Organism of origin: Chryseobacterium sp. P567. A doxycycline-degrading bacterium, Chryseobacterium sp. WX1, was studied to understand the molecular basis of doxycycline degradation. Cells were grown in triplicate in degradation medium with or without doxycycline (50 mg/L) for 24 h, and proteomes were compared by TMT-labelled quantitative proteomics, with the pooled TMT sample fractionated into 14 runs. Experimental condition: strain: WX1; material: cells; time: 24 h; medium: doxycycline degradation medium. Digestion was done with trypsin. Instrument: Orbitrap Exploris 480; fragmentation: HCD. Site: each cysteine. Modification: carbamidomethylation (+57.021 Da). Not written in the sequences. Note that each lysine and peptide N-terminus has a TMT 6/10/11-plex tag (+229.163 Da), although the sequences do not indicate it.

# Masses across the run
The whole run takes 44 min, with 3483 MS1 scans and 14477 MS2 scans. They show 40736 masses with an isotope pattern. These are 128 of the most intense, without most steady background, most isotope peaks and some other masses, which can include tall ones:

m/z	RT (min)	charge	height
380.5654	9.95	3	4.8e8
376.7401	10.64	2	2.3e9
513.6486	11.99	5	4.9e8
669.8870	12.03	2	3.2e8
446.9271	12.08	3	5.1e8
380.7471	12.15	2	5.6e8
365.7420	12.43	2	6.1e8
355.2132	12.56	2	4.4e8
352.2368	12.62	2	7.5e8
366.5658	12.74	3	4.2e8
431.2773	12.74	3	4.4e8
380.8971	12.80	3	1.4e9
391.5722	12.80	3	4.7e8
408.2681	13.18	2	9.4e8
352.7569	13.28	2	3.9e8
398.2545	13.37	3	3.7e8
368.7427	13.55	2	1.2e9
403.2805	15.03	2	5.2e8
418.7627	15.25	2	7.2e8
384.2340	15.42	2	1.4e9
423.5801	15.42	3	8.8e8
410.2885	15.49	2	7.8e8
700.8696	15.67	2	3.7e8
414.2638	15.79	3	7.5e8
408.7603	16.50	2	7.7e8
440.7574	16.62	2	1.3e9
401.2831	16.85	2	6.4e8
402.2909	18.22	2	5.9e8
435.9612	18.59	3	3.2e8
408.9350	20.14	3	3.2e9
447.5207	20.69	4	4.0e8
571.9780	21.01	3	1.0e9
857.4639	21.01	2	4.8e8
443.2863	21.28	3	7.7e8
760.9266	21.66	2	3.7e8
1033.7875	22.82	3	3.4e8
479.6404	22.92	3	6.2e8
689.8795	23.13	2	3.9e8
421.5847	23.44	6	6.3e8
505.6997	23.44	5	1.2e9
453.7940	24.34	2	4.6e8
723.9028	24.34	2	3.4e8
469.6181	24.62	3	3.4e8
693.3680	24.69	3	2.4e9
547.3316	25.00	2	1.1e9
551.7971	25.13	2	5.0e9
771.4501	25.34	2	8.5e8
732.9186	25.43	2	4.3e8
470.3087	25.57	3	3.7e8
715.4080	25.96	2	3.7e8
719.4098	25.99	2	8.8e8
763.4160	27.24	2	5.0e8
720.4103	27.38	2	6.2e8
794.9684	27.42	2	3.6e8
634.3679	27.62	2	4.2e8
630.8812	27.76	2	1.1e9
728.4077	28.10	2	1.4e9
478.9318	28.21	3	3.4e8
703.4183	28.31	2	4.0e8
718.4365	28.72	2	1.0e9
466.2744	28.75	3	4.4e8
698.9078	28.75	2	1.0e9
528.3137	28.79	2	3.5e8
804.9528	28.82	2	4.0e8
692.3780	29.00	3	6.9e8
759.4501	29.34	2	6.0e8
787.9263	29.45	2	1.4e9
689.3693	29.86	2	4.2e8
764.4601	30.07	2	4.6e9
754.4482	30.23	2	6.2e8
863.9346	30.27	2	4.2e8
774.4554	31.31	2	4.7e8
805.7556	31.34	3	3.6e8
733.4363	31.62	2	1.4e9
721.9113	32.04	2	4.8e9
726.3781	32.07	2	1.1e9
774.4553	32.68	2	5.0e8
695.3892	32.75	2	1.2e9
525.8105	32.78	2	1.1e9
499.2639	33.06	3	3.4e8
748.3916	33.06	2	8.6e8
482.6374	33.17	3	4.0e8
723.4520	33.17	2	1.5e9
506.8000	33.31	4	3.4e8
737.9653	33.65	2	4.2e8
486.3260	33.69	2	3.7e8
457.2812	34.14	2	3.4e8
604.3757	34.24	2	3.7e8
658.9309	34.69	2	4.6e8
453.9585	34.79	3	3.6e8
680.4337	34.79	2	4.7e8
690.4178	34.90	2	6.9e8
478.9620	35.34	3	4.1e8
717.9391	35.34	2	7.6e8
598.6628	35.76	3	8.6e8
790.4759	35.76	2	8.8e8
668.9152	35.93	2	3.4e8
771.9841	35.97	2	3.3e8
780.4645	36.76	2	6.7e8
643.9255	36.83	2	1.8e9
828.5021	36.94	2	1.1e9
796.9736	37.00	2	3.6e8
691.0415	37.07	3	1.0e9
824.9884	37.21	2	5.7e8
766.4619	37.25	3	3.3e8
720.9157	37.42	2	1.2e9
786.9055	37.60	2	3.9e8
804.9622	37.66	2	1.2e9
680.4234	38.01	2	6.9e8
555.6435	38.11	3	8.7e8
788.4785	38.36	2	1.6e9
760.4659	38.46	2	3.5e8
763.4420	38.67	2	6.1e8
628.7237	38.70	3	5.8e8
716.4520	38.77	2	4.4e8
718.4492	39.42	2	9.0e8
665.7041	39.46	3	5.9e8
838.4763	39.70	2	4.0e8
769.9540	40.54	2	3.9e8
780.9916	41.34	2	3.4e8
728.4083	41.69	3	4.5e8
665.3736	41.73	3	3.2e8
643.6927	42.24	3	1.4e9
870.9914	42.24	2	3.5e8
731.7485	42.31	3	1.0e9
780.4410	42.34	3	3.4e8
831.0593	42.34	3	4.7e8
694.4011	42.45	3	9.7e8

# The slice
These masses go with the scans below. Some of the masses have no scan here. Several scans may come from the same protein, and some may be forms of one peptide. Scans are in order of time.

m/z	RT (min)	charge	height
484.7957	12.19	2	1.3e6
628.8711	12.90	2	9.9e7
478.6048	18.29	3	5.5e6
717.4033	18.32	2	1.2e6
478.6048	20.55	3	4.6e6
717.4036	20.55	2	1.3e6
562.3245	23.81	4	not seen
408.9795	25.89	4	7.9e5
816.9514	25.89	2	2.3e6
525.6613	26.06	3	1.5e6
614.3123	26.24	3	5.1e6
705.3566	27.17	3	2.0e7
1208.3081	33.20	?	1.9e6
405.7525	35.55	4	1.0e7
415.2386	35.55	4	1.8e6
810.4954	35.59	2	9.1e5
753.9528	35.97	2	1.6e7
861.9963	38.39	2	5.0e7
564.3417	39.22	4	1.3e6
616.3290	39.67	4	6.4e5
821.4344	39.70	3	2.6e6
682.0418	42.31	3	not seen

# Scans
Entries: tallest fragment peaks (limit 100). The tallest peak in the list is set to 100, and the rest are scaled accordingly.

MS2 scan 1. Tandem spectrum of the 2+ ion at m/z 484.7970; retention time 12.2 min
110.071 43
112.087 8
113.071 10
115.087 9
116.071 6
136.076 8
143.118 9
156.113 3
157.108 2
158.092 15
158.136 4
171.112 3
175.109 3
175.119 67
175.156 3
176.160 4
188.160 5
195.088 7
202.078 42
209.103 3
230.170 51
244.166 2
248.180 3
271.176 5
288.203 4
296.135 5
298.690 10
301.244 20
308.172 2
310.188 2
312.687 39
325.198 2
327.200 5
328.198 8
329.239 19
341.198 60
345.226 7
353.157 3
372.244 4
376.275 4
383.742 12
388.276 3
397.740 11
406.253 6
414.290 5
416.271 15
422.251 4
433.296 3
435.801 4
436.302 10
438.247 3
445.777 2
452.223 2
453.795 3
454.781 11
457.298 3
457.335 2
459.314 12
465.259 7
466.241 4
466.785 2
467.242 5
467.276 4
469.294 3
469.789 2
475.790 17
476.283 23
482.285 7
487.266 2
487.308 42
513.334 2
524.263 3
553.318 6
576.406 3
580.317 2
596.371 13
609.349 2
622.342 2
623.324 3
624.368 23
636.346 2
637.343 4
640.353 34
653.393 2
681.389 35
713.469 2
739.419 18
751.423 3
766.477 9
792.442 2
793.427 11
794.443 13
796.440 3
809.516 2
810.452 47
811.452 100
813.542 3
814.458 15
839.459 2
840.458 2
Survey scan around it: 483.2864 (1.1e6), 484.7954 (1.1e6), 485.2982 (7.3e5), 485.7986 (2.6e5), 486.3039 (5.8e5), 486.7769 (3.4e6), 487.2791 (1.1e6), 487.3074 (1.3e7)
Peak identities: y1 = 175.119; y2 = 288.203; y3 = 345.226; y4 = 482.285; y5 = 553.318; y6 = 640.353; b1 = 329.239; b2 = 416.271; b3 = 487.308; b4 = 624.368; b4(2+) = 312.687; b5 = 681.389; b5(2+) = 341.198; b6(2+) = 397.740; y1-H2O = 157.108; y1-NH3 = 158.092; y2-NH3 = 271.176; y3-NH3 = 328.198; y4-NH3 = 465.259; y6-H2O = 622.342; y6-NH3 = 623.324; b3-H2O = 469.294; a1 = 301.244; a2 = 388.276; a3 = 459.314; a4 = 596.371; a5 = 653.393; parent-H2O(2+) = 475.790; parent-NH3(2+) = 476.283; int GL-CO = 143.118; int GL = 171.112; int HG = 195.088; int AH = 209.103; int SAH = 296.135; int HGL = 308.172; int SAHG = 353.157; imm. H = 110.071; imm. R-NH3 = 112.087; whole tag = 230.170
Hits:
- VSAHGLR (0.99)

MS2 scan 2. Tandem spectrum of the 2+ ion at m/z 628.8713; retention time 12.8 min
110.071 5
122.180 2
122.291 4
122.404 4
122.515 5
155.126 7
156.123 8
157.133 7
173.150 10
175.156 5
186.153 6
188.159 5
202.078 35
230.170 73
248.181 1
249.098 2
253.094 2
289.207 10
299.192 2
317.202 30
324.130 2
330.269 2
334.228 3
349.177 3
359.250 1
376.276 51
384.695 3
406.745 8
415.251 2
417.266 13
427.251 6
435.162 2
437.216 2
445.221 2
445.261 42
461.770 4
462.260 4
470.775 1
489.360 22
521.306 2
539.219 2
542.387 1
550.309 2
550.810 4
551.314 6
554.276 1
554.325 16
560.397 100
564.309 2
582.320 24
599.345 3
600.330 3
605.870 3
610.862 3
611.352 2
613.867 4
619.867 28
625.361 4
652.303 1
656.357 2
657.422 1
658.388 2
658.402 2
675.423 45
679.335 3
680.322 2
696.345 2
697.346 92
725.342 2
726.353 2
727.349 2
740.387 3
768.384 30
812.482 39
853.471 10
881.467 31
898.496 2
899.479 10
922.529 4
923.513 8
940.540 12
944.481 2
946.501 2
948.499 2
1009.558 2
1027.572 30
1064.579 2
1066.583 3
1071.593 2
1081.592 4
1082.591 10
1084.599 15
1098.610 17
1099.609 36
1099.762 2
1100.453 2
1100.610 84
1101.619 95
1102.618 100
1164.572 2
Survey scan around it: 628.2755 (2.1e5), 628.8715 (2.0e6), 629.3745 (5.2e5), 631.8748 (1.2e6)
Peak identities: y1 = 376.276; y2 = 489.360; y3 = 560.397; y4 = 675.423; y5 = 812.482; y5(2+) = 406.745; y6 = 940.540; y6(2+) = 470.775; b1 = 317.202; b2 = 445.261; b3 = 582.320; b4 = 697.346; b4(2+) = 349.177; b5 = 768.384; b5(2+) = 384.695; b6 = 881.467; y1-NH3 = 359.250; y3-H2O = 542.387; y4-NH3 = 658.402; y6-H2O = 922.529; y6-NH3 = 923.513; y6-H2O(2+) = 461.770; y6-NH3(2+) = 462.260; b2-H2O = 427.251; b3-H2O = 564.309; b4-H2O = 679.335; b4-NH3 = 680.322; a1 = 289.207; a2 = 417.266; a3 = 554.325; a5 = 740.387; a6 = 853.471; parent-H2O(2+) = 619.867; int HD = 253.094; int HDA = 324.130; int HDAL = 437.216; imm. H = 110.071; whole tag = 230.170
Hits:
- SQHDALK (0.99)

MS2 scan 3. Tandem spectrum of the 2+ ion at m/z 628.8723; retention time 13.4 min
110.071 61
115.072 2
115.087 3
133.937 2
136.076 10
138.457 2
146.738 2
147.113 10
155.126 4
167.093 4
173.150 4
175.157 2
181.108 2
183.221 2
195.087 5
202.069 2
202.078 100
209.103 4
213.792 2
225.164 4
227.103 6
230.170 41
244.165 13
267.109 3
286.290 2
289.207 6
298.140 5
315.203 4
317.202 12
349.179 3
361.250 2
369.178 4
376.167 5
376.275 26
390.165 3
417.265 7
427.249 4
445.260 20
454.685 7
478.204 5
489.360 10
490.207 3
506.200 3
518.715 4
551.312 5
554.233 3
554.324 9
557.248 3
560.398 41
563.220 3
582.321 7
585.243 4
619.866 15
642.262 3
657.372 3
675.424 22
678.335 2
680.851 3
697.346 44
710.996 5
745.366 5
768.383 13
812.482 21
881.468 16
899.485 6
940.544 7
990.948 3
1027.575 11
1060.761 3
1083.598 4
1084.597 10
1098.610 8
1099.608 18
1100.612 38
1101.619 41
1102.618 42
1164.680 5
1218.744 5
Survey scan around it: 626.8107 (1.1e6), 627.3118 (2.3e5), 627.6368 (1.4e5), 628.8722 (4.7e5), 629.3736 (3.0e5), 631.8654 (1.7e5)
The same precursor as scan 2. The peaks in common include that scan's b5, b6, y1, y2, y3, y4, y5 and y6.
Peak identities: y1 = 376.275; y2 = 489.360; y3 = 560.398; y4 = 675.424; y5 = 812.482; y6 = 940.544; b1 = 317.202; b2 = 445.260; b3 = 582.321; b4 = 697.346; b4(2+) = 349.179; b5 = 768.383; b6 = 881.468; b2-H2O = 427.249; a1 = 289.207; a2 = 417.265; a3 = 554.324; parent-H2O(2+) = 619.866; imm. H = 110.071; whole tag = 230.170
Hits:
- SQHDALK (0.99)

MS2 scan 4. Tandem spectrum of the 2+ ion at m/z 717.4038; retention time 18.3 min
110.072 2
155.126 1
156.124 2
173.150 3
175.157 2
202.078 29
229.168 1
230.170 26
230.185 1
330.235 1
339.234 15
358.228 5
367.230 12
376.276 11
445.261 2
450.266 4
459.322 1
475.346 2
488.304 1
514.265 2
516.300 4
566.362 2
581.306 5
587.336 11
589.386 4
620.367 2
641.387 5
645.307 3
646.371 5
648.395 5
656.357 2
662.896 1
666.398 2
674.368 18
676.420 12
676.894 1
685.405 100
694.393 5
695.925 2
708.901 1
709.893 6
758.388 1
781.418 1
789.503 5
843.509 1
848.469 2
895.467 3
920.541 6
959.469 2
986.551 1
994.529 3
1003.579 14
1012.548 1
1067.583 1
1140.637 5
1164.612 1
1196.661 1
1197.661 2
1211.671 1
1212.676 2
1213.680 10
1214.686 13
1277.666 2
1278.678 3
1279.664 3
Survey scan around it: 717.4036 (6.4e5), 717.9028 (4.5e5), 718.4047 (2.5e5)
Peak identities: y1 = 376.276; y2 = 475.346; y3 = 589.386; y4 = 676.420; y5 = 789.503; y6 = 920.541; y7 = 1067.583; b1 = 367.230; b2 = 514.265; b3 = 645.307; b4 = 758.388; b6 = 959.469; y7-CH4SO = 1003.579; b2-CH4SO = 450.266; b3-CH4SO = 581.306; b4-CH4SO = 694.393; b6-CH4SO = 895.467; b7-CH4SO = 994.529; a1 = 339.234; parent-CH4SO(2+) = 685.405; parent-NH3(2+) = 708.901; imm. H = 110.072; whole tag = 230.170
Hits:
- HM(ox)MISNVK (0.99)

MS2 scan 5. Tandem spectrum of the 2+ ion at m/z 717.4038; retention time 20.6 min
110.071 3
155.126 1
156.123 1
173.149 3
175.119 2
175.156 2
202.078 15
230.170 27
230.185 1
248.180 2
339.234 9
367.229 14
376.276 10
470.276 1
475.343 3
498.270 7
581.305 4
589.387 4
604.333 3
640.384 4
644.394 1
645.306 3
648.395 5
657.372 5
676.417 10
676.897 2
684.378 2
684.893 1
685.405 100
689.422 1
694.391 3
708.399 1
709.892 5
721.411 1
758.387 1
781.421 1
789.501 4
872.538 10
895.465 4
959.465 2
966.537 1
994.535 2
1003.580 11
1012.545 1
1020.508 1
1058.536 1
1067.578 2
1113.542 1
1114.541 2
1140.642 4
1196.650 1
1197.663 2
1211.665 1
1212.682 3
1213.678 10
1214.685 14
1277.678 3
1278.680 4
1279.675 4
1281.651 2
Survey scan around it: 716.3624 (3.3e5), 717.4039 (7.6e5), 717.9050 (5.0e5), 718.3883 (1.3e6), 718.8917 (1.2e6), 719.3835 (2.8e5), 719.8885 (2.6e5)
The same precursor as scan 4, but 2 min later. A modification may sit on another residue here, which would move the fragments between the two sites. Shared peaks include that scan's b4, b6, y1, y2, y3, y4, y5 and y7.
Peak identities: y1 = 376.276; y2 = 475.343; y3 = 589.387; y4 = 676.417; y5 = 789.501; y7 = 1067.578; b1 = 367.229; b2 = 498.270; b3 = 645.306; b4 = 758.387; b6 = 959.465; b7 = 1058.536; y6-CH4SO = 872.538; y7-CH4SO = 1003.580; b3-CH4SO = 581.305; b4-CH4SO = 694.391; b5-CH4SO = 781.421; b6-CH4SO = 895.465; b7-CH4SO = 994.535; a1 = 339.234; a2 = 470.276; parent-CH4SO(2+) = 685.405; parent-H2O(2+) = 708.399; imm. H = 110.071; whole tag = 230.170
Hits:
- HMM(ox)ISNVK (0.98)

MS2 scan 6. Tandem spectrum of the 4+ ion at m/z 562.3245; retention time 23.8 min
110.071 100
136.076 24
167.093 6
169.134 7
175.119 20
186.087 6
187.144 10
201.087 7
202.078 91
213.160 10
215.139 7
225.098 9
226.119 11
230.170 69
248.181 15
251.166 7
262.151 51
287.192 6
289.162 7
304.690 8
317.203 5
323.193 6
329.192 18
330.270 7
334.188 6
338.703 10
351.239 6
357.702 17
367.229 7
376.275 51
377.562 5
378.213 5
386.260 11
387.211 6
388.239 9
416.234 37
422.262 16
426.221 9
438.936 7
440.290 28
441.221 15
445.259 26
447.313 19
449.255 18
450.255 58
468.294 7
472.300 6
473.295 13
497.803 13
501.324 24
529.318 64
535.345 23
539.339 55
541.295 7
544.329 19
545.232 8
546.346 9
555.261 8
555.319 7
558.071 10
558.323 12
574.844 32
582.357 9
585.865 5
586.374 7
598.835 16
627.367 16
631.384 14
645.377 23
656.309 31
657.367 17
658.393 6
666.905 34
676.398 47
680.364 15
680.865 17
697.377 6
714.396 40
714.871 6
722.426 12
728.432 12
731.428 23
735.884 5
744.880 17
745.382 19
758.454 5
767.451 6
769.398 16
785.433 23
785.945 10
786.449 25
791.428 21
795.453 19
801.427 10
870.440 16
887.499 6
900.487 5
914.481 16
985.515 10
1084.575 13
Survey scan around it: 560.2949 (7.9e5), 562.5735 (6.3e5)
Peak identities: y1 = 376.275; y2 = 539.339; y3 = 676.398; y3(2+) = 338.703; y4 = 791.428; y5(2+) = 574.844; y6(2+) = 631.384; y7(2+) = 666.905; y8(2+) = 731.428; y10(2+) = 795.453; b2 = 416.234; b3 = 529.318; b5 = 714.396; b6 = 785.433; b7 = 914.481; b8 = 985.515; b10(2+) = 728.432; b11(2+) = 785.945; y7-NH3(2+) = 658.393; y8-H2O(2+) = 722.426; y10-H2O(2+) = 786.449; b5-NH3 = 697.377; a2 = 388.239; a3 = 501.324; parent-NH3(4+) = 558.071; int QG = 186.087; int AE = 201.087; int KN(deam) = 473.295; int IKN(deam) = 586.374; imm. H = 110.071; imm. Y = 136.076; whole tag = 230.170; parent-NH3(4+) M+1 = 558.323
Hits:
- EGIQGAEAIKN(deam)HYK (0.98)

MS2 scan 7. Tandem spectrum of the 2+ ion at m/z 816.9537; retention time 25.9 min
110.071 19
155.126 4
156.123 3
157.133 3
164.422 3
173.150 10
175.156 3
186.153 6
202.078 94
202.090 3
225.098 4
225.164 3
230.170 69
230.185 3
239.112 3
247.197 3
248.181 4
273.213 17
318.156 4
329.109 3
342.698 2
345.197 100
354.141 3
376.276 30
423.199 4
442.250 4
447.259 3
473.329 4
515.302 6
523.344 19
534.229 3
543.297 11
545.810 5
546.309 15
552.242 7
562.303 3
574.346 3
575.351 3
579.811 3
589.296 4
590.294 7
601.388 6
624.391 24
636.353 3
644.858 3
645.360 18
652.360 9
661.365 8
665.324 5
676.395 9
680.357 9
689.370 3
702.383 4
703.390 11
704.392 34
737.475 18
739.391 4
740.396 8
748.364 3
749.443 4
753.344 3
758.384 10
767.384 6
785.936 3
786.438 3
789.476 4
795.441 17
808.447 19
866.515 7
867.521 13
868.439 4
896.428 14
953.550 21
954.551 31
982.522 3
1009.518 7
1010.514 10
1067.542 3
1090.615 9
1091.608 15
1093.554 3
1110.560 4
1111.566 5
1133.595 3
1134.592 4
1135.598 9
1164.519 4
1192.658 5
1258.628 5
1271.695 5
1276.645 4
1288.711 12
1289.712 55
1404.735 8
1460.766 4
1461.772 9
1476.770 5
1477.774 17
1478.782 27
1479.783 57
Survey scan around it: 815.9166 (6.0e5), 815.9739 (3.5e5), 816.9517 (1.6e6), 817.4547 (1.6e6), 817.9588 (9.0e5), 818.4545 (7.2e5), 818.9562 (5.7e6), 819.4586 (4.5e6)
Peak identities: y1 = 376.276; y2 = 523.344; y3 = 624.391; y4 = 737.475; y5 = 866.515; y6 = 953.550; y7 = 1090.615; y7(2+) = 545.810; y9 = 1288.711; y9(2+) = 644.858; b1 = 345.197; b2 = 442.250; b3 = 543.297; b4 = 680.357; b5 = 767.384; b6 = 896.428; b7 = 1009.518; b8 = 1110.560; a3 = 515.302; a4 = 652.360; a5 = 739.391; a6 = 868.439; parent-NH3(2+) = 808.447; int HSE = 354.141; int PTHS = 423.199; int PTHSE = 552.242; int PTHSEI = 665.324; imm. H = 110.071; whole tag = 230.170; b8 M+1 = 1111.566
Hits:
- DPTHSEITFK (0.99)

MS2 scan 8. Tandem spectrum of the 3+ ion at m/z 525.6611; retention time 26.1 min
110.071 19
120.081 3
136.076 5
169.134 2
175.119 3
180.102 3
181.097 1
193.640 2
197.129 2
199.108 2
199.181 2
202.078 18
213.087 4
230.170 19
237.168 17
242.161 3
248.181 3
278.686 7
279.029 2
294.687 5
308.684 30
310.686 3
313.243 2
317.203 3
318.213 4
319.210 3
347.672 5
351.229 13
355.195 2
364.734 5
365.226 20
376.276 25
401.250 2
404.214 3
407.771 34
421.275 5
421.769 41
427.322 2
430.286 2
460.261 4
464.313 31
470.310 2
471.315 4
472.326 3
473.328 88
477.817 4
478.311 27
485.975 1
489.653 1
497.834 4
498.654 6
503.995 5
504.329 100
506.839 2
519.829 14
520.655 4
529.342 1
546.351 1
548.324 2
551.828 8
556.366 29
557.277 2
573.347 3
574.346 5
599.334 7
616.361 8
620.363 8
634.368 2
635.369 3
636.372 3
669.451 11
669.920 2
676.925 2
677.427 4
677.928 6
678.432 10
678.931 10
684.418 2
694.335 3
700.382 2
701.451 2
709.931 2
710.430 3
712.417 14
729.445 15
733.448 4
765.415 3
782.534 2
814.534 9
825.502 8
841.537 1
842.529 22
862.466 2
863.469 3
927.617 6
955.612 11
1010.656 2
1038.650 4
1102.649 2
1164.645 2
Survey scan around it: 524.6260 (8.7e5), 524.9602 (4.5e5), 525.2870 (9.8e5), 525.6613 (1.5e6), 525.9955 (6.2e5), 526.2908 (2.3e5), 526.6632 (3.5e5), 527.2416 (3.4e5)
Peak identities: y1 = 376.276; y2 = 473.328; y2(2+) = 237.168; y3 = 620.363; y3(2+) = 310.686; y4 = 733.448; b1(2+) = 193.640; b3 = 616.361; b3(2+) = 308.684; b4 = 729.445; b4(2+) = 365.226; b5 = 842.529; b5(2+) = 421.769; b6 = 955.612; b6(2+) = 478.311; b7 = 1102.649; b7(2+) = 551.828; y3-CH4SO = 556.366; y3-CH4SO(2+) = 278.686; y4-CH4SO = 669.451; y5-CH4SO = 782.534; b3-NH3 = 599.334; b4-NH3 = 712.417; b5-NH3 = 825.502; b7-CH4SO = 1038.650; a4 = 701.451; a5 = 814.534; a6 = 927.617; parent-CH4SO(3+) = 504.329; whole tag = 230.170
Hits:
- RTEIIIM(ox)PK (0.99)

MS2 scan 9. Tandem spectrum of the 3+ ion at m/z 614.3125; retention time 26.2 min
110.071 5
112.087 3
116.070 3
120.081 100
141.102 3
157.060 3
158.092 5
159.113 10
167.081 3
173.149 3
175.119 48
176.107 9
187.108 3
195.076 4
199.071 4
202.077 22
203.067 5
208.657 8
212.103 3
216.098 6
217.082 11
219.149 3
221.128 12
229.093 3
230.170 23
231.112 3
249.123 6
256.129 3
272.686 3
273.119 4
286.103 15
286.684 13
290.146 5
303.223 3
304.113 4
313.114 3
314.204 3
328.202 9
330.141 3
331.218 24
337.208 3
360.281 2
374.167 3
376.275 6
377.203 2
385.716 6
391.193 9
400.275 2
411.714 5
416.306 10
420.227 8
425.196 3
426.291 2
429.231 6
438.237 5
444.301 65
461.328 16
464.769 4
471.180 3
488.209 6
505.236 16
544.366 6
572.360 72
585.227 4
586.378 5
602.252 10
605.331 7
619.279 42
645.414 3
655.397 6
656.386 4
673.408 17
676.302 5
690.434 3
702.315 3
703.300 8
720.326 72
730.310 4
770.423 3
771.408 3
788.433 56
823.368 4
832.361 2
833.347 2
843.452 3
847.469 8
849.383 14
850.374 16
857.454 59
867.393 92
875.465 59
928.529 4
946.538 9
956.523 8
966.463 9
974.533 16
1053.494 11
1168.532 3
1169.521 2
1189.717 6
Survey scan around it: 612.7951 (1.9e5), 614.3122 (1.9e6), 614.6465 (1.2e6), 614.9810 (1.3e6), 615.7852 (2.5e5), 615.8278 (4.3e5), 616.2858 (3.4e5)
Peak identities: y1 = 175.119; y2 = 290.146; y3 = 391.193; y4 = 505.236; y5 = 619.279; y6 = 720.326; y7 = 867.393; y8 = 966.463; y9 = 1053.494; y10 = 1168.532; b1 = 331.218; b2 = 444.301; b3 = 572.360; b4 = 673.408; b5 = 788.433; b6 = 875.465; b7 = 974.533; y1-NH3 = 158.092; y2-NH3 = 273.119; y3-NH3 = 374.167; y4-NH3 = 488.209; y5-NH3 = 602.252; y6-H2O = 702.315; y6-NH3 = 703.300; y7-H2O = 849.383; y7-NH3 = 850.374; y7-H2O(2+) = 425.196; b2-H2O = 426.291; b4-H2O = 655.397; b4-NH3 = 656.386; b5-H2O = 770.423; b5-NH3 = 771.408; b6-H2O = 857.454; b7-H2O = 956.523; a1 = 303.223; a2 = 416.306; a3 = 544.366; a4 = 645.414; a6 = 847.469; a7 = 946.538; int SV-CO = 159.113; int SV = 187.108; int TD-H2O = 199.071; int DS = 203.067; int TN = 216.098; int TD = 217.082; int FT-CO = 221.128; int NN = 229.093; int FT-H2O = 231.112; int FT = 249.123; int TDS-H2O = 286.103; int TDS = 304.113; int TNN = 330.141; imm. R-NH3 = 112.087; imm. F = 120.081; whole tag = 230.170
Hits:
- TIQTDSVFTNNTDR (0.99)

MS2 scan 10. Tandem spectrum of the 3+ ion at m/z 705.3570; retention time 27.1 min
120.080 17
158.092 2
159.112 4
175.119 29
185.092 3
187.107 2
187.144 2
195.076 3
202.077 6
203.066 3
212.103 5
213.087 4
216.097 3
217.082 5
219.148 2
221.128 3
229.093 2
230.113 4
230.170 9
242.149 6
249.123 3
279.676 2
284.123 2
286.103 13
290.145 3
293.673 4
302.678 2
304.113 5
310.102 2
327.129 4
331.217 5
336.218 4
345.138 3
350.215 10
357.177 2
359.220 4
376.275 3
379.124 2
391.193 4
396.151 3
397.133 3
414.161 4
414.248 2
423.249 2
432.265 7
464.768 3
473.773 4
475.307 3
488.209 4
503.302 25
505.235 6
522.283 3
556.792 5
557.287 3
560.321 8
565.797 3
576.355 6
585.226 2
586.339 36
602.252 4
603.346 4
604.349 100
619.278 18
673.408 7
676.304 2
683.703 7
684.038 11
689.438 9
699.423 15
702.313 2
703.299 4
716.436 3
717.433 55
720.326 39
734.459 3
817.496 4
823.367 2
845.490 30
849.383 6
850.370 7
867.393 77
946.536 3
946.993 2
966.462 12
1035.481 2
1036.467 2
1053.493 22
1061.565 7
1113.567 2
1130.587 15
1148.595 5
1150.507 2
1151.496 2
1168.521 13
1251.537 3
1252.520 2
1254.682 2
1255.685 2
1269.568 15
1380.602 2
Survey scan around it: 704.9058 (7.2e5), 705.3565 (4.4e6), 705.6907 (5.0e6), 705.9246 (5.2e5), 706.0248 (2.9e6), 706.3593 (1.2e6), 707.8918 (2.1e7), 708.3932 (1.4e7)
Against scan 9, the neutral mass is about 273.13 Da heavier. Recurring here: scan 9's y3, y4, y5, y6, y7, y8, y9 and y10. Shifted by that mass: that scan's b2 to 717.433 (b5 here), b3 to 845.490 (b6 here), b4 to 946.536 (b7 here), b5 to 1061.565 (b8 here), b6 to 1148.595 (b9 here).
Peak identities: y1 = 175.119; y2 = 290.145; y3 = 391.193; y4 = 505.235; y5 = 619.278; y6 = 720.326; y7 = 867.393; y8 = 966.462; y9 = 1053.493; y10 = 1168.521; y11 = 1269.568; b1 = 331.217; b2 = 432.265; b3 = 503.302; b4 = 604.349; b5 = 717.433; b6 = 845.490; b7 = 946.536; b8 = 1061.565; b9 = 1148.595; y1-NH3 = 158.092; y4-NH3 = 488.209; y5-NH3 = 602.252; y6-H2O = 702.313; y6-NH3 = 703.299; y7-H2O = 849.383; y7-NH3 = 850.370; y9-H2O = 1035.481; y9-NH3 = 1036.467; y10-H2O = 1150.507; y10-NH3 = 1151.496; y12-NH3 = 1380.602; b4-H2O = 586.339; b5-H2O = 699.423; b9-H2O = 1130.587; a3 = 475.307; a4 = 576.355; a5 = 689.438; a6 = 817.496; int SV-CO = 159.112; int SV = 187.107; int DS = 203.066; int QT-H2O = 212.103; int TN = 216.097; int TD = 217.082; int FT-CO = 221.128; int NN = 229.093; int QT = 230.113; int IQ = 242.149; int FT = 249.123; int TDS-H2O = 286.103; int TDS = 304.113; int QTD-H2O = 327.129; int QTD = 345.138; imm. F = 120.080; whole tag = 230.170
Hits:
- TTATIQTDSVFTNNTDR (0.99)

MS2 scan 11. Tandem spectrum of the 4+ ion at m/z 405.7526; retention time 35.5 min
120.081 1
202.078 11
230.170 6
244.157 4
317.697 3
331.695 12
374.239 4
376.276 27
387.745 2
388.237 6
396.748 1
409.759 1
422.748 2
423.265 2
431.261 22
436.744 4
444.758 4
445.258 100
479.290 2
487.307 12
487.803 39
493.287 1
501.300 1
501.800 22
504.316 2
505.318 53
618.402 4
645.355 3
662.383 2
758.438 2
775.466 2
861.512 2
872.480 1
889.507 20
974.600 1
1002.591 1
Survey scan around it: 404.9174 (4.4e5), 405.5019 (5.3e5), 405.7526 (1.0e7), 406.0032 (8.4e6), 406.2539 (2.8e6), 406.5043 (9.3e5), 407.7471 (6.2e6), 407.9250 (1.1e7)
Peak identities: y1 = 376.276; y2 = 505.318; y3 = 618.402; y5(2+) = 423.265; b3 = 662.383; b3(2+) = 331.695; b4 = 775.466; b4(2+) = 388.237; b5 = 889.507; b5(2+) = 445.258; b6 = 1002.591; b6(2+) = 501.800; y2-H2O = 487.307; y2-H2O(2+) = 244.157; b3-NH3 = 645.355; b4-NH3 = 758.438; b5-NH3 = 872.480; b5-NH3(2+) = 436.744; b6-NH3(2+) = 493.287; a5 = 861.512; a6 = 974.600; imm. F = 120.081; whole tag = 230.170
Hits:
- RFEINLLEK (0.99)

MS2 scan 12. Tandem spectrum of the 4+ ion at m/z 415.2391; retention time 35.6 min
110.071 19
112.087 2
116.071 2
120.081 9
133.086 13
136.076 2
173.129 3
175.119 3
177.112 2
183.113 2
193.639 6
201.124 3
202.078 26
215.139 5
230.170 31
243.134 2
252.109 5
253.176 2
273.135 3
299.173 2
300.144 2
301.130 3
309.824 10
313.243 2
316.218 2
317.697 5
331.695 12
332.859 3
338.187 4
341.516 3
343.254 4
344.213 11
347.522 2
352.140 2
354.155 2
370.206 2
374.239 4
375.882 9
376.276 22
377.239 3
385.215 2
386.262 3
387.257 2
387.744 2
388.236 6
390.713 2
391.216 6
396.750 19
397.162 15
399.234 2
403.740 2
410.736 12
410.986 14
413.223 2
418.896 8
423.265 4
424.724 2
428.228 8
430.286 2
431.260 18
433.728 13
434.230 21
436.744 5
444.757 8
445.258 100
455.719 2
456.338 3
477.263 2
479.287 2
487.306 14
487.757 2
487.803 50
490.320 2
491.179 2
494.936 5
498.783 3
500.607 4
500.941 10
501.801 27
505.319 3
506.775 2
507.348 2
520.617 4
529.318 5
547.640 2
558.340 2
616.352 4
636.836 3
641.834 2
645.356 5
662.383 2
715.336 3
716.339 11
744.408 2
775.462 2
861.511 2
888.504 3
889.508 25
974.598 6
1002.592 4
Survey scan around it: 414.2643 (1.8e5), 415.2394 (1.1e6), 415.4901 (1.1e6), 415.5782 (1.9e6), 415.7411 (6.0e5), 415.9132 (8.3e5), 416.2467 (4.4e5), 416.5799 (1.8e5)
Relative to scan 11, this peptide measures about 37.95 Da heavier. The peaks in common include that scan's b3(2+), b4, b4(2+), b5, b5(2+), b6, b6(2+) and y1.
Peak identities: y1 = 376.276; y6(2+) = 498.783; y8(2+) = 636.836; b1(2+) = 193.639; b3 = 662.383; b3(2+) = 331.695; b4 = 775.462; b4(2+) = 388.236; b5 = 889.508; b5(2+) = 445.258; b6 = 1002.592; b6(2+) = 501.801; b7(2+) = 558.340; b8(2+) = 641.834; y5-NH3(2+) = 433.728; b3-NH3 = 645.356; b5-NH3(2+) = 436.744; a5 = 861.511; a6 = 974.598; parent-H2O(4+) = 410.736; parent-NH3(4+) = 410.986; imm. R-NH3 = 112.087; imm. F = 120.081; whole tag = 230.170
Hits:
- RFEINLLEK + a calcium ion in place of two protons (+37.947 Da) (site open) (0.90)

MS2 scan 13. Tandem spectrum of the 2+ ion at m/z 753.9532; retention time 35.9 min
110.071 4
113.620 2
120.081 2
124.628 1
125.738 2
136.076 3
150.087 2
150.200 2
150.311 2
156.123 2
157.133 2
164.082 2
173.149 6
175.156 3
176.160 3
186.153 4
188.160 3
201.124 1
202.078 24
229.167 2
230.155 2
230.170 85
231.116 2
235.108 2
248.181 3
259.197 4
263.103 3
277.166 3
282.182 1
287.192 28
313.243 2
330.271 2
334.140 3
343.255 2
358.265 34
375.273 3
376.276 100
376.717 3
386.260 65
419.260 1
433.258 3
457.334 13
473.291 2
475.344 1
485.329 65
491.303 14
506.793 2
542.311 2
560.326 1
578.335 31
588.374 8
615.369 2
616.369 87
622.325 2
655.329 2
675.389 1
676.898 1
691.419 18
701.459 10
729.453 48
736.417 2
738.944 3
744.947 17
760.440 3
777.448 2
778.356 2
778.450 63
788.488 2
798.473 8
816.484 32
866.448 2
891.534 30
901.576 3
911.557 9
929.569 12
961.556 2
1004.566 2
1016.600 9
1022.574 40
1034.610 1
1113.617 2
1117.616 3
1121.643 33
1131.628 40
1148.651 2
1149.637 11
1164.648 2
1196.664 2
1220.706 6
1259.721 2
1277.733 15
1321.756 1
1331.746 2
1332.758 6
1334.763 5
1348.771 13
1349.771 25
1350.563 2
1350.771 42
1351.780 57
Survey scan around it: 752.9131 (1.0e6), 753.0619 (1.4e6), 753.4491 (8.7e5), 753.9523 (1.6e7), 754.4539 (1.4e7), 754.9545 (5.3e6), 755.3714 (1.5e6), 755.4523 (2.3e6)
Peak identities: y1 = 376.276; y2 = 491.303; y3 = 578.335; y4 = 691.419; y5 = 778.450; y6 = 891.534; y7 = 1022.574; y8 = 1121.643; y9 = 1220.706; b1 = 287.192; b2 = 386.260; b3 = 485.329; b4 = 616.369; b5 = 729.453; b6 = 816.484; b7 = 929.569; b8 = 1016.600; b9 = 1131.628; y2-H2O = 473.291; y3-H2O = 560.326; y5-H2O = 760.440; y7-H2O = 1004.566; b6-H2O = 798.473; b7-H2O = 911.557; b9-H2O = 1113.617; a1 = 259.197; a2 = 358.265; a3 = 457.334; a4 = 588.374; a5 = 701.459; a6 = 788.488; a7 = 901.576; parent-H2O(2+) = 744.947; int IS = 201.124; int VM = 231.116; whole tag = 230.170
Hits:
- GVVMISLSDK (0.99)

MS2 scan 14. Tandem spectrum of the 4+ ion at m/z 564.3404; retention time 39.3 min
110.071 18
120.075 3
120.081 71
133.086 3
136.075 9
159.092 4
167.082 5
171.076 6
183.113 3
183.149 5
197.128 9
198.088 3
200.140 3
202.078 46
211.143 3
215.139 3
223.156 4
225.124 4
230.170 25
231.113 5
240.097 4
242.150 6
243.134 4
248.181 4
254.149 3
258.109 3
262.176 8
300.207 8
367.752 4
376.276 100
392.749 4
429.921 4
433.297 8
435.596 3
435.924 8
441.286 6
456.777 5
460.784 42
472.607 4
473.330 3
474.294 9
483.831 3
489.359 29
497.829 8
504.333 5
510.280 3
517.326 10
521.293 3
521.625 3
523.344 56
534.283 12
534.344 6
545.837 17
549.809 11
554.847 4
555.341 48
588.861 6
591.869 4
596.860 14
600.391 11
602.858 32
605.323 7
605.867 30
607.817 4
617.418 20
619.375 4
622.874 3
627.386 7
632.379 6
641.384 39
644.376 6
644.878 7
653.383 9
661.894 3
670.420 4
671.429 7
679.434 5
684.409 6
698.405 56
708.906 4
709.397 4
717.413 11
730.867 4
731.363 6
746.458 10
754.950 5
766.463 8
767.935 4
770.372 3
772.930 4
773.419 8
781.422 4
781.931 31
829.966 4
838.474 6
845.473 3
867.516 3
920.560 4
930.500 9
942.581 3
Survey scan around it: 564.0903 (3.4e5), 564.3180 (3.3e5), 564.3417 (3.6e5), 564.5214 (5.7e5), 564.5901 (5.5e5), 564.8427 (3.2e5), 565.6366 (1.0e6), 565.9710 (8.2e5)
Peak identities: y1 = 376.276; y2 = 489.359; y3 = 617.418; y4 = 746.458; b2(2+) = 367.752; b3(2+) = 441.286; b4(2+) = 497.829; b5(2+) = 555.341; b6(2+) = 605.867; b7(2+) = 641.384; b8(2+) = 698.405; b9(2+) = 754.950; y3-NH3 = 600.391; b6-H2O(2+) = 596.860; b7-H2O(2+) = 632.379; int LE-CO = 215.139; int LE-H2O = 225.124; int EQ-H2O = 240.097; int QI = 242.150; int LE = 243.134; int EQ = 258.109; imm. F = 120.081; whole tag = 230.170
Hits:
- KFFIDTANLEQIK (0.99)

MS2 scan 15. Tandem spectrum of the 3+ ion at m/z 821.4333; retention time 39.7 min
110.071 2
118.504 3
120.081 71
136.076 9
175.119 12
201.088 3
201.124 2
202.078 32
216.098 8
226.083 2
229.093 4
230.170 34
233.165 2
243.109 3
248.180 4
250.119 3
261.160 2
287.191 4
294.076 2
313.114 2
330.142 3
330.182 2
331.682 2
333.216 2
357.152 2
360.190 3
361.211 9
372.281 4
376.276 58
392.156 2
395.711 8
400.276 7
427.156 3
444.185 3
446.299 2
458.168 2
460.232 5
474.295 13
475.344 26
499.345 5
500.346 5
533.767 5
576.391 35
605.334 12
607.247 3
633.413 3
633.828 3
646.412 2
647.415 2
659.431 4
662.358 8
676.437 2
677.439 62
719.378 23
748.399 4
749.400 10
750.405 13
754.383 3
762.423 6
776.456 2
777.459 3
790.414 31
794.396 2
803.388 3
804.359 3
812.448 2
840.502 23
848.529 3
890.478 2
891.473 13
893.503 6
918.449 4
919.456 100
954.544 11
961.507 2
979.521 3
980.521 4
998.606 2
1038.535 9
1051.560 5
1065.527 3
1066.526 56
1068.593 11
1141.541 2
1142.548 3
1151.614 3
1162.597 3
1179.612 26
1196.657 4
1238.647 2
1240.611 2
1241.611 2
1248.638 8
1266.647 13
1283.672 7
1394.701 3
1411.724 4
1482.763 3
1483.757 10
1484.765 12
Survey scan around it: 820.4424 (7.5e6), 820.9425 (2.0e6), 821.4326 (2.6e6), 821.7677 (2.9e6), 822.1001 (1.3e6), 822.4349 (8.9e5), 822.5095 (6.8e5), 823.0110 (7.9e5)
Peak identities: y1 = 376.276; y2 = 475.344; y3 = 576.391; y4 = 677.439; y5 = 840.502; y6 = 954.544; y7 = 1068.593; y8 = 1196.657; y9 = 1283.672; b1 = 361.211; b2 = 474.295; b3 = 605.334; b4 = 662.358; b5 = 719.378; b6 = 790.414; b7 = 919.456; b8 = 1066.526; b9 = 1179.612; b10 = 1266.647; b11 = 1394.701; y4-H2O = 659.431; y9-NH3(2+) = 633.828; b10-H2O = 1248.638; a1 = 333.216; a2 = 446.299; a6 = 762.423; a8 = 1038.535; a9 = 1151.614; a10 = 1238.647; int AE = 201.088; int LS = 201.124; int SQ = 216.098; int NN = 229.093; int FL-CO = 233.165; int QN = 243.109; int FL = 261.160; int SQN = 330.142; int QNN = 357.152; int NNY = 392.156; int SQNN = 444.185; imm. F = 120.081; imm. Y = 136.076; whole tag = 230.170
Hits:
- MIMGGAEFLSQNNYTTVK (0.99)

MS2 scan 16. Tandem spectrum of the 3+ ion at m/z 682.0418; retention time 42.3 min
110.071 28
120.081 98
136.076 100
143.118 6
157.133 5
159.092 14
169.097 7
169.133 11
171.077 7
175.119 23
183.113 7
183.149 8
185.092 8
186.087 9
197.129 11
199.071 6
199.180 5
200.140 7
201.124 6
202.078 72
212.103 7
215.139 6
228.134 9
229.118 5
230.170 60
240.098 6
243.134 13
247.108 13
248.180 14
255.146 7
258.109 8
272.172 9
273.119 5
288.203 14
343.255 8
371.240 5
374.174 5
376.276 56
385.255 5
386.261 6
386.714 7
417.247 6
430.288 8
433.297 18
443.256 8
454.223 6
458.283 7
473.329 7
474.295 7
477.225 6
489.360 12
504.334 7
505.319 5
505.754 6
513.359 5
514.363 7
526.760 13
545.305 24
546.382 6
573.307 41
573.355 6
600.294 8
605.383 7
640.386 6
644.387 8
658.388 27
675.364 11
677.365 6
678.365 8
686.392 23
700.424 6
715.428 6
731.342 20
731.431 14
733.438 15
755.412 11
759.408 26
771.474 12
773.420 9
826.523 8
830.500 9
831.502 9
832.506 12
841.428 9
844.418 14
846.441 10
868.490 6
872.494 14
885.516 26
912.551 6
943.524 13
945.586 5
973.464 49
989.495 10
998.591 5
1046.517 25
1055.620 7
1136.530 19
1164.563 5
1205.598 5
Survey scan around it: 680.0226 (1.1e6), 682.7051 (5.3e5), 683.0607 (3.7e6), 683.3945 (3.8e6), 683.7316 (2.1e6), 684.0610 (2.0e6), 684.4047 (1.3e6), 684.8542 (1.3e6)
Peak identities: y1 = 175.119; y2 = 288.203; y3 = 417.247; y4 = 545.305; y5 = 658.388; y6 = 771.474; y7 = 885.516; y7(2+) = 443.256; y8 = 998.591; y9 = 1055.620; b1 = 343.255; b2 = 458.283; b3 = 573.307; b4 = 686.392; b5 = 773.420; b7 = 989.495; b8 = 1046.517; y5-H2O = 640.386; y7-NH3 = 868.490; b5-H2O = 755.412; a2 = 430.288; whole tag = 230.170
Hits:
- LDDISTDGLNLIQEIR (0.99)

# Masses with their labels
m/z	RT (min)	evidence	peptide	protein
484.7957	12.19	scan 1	VSAHGLR	rpmB
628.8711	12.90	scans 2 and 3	SQHDALK	OmpA-like domain-containing protein (A0A411DI26)
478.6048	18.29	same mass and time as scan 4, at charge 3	HM(ox)MISNVK	Polyisoprenoid-binding protein (A0A411DPE3)
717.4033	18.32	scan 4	HM(ox)MISNVK	Polyisoprenoid-binding protein (A0A411DPE3)
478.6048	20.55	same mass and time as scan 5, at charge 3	HMM(ox)ISNVK	Polyisoprenoid-binding protein (A0A411DPE3)
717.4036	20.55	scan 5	HMM(ox)ISNVK	Polyisoprenoid-binding protein (A0A411DPE3)
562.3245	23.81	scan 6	EGIQGAEAIKN(deam)HYK	fsa
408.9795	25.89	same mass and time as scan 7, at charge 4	DPTHSEITFK	Polyisoprenoid-binding protein (A0A411DPE3)
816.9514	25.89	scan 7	DPTHSEITFK	Polyisoprenoid-binding protein (A0A411DPE3)
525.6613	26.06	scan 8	RTEIIIM(ox)PK	OmpA-like domain-containing protein (A0A411DI26)
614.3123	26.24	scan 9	TIQTDSVFTNNTDR	Polyisoprenoid-binding protein (A0A411DPE3)
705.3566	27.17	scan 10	TTATIQTDSVFTNNTDR	Polyisoprenoid-binding protein (A0A411DPE3)
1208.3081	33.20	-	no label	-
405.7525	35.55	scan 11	RFEINLLEK	rpmB
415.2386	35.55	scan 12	RFEINLLEK plus a calcium ion in place of two protons (+37.947 Da), site not determined	rpmB
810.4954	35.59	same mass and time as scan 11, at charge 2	RFEINLLEK	rpmB
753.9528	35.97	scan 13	GVVMISLSDK	OmpA-like domain-containing protein (A0A411DI26)
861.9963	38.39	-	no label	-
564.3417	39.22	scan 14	KFFIDTANLEQIK	fsa
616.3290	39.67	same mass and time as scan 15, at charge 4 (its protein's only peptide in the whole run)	MIMGGAEFLSQNNYTTVK	DUF4595 domain-containing protein (A0A411DIX2) (rests on one peptide)
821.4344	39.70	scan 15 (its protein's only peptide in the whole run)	MIMGGAEFLSQNNYTTVK	DUF4595 domain-containing protein (A0A411DIX2) (rests on one peptide)
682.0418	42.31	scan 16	LDDISTDGLNLIQEIR	fsa

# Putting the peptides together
- Scans 1, 11 and 12: 2 peptides of Large ribosomal subunit protein bL28 (rpmB, A0A1Z3W4J5, Chryseobacterium indologenes). These scans cover residues 28-36 and 51-57 of its 80 residues.
- Scans 2, 3, 8 and 13: 3 peptides of OmpA-like domain-containing protein (EU348_01860, A0A411DI26, Chryseobacterium indologenes). These scans cover residues 65-71, 142-151 and 255-263 of its 277 residues.
- Scans 4, 5, 7, 9 and 10: 4 peptides of Polyisoprenoid-binding protein (EU348_13905, A0A411DPE3, Chryseobacterium indologenes). These scans cover residues 8-17, 20-27 and 49-65 of its 170 residues.
- Scans 6, 14 and 16: 3 peptides of Probable transaldolase (fsa, A0A1N7JRQ8, Chryseobacterium gambrini). These scans cover residues 2-14, 35-48 and 137-152 of its 217 residues.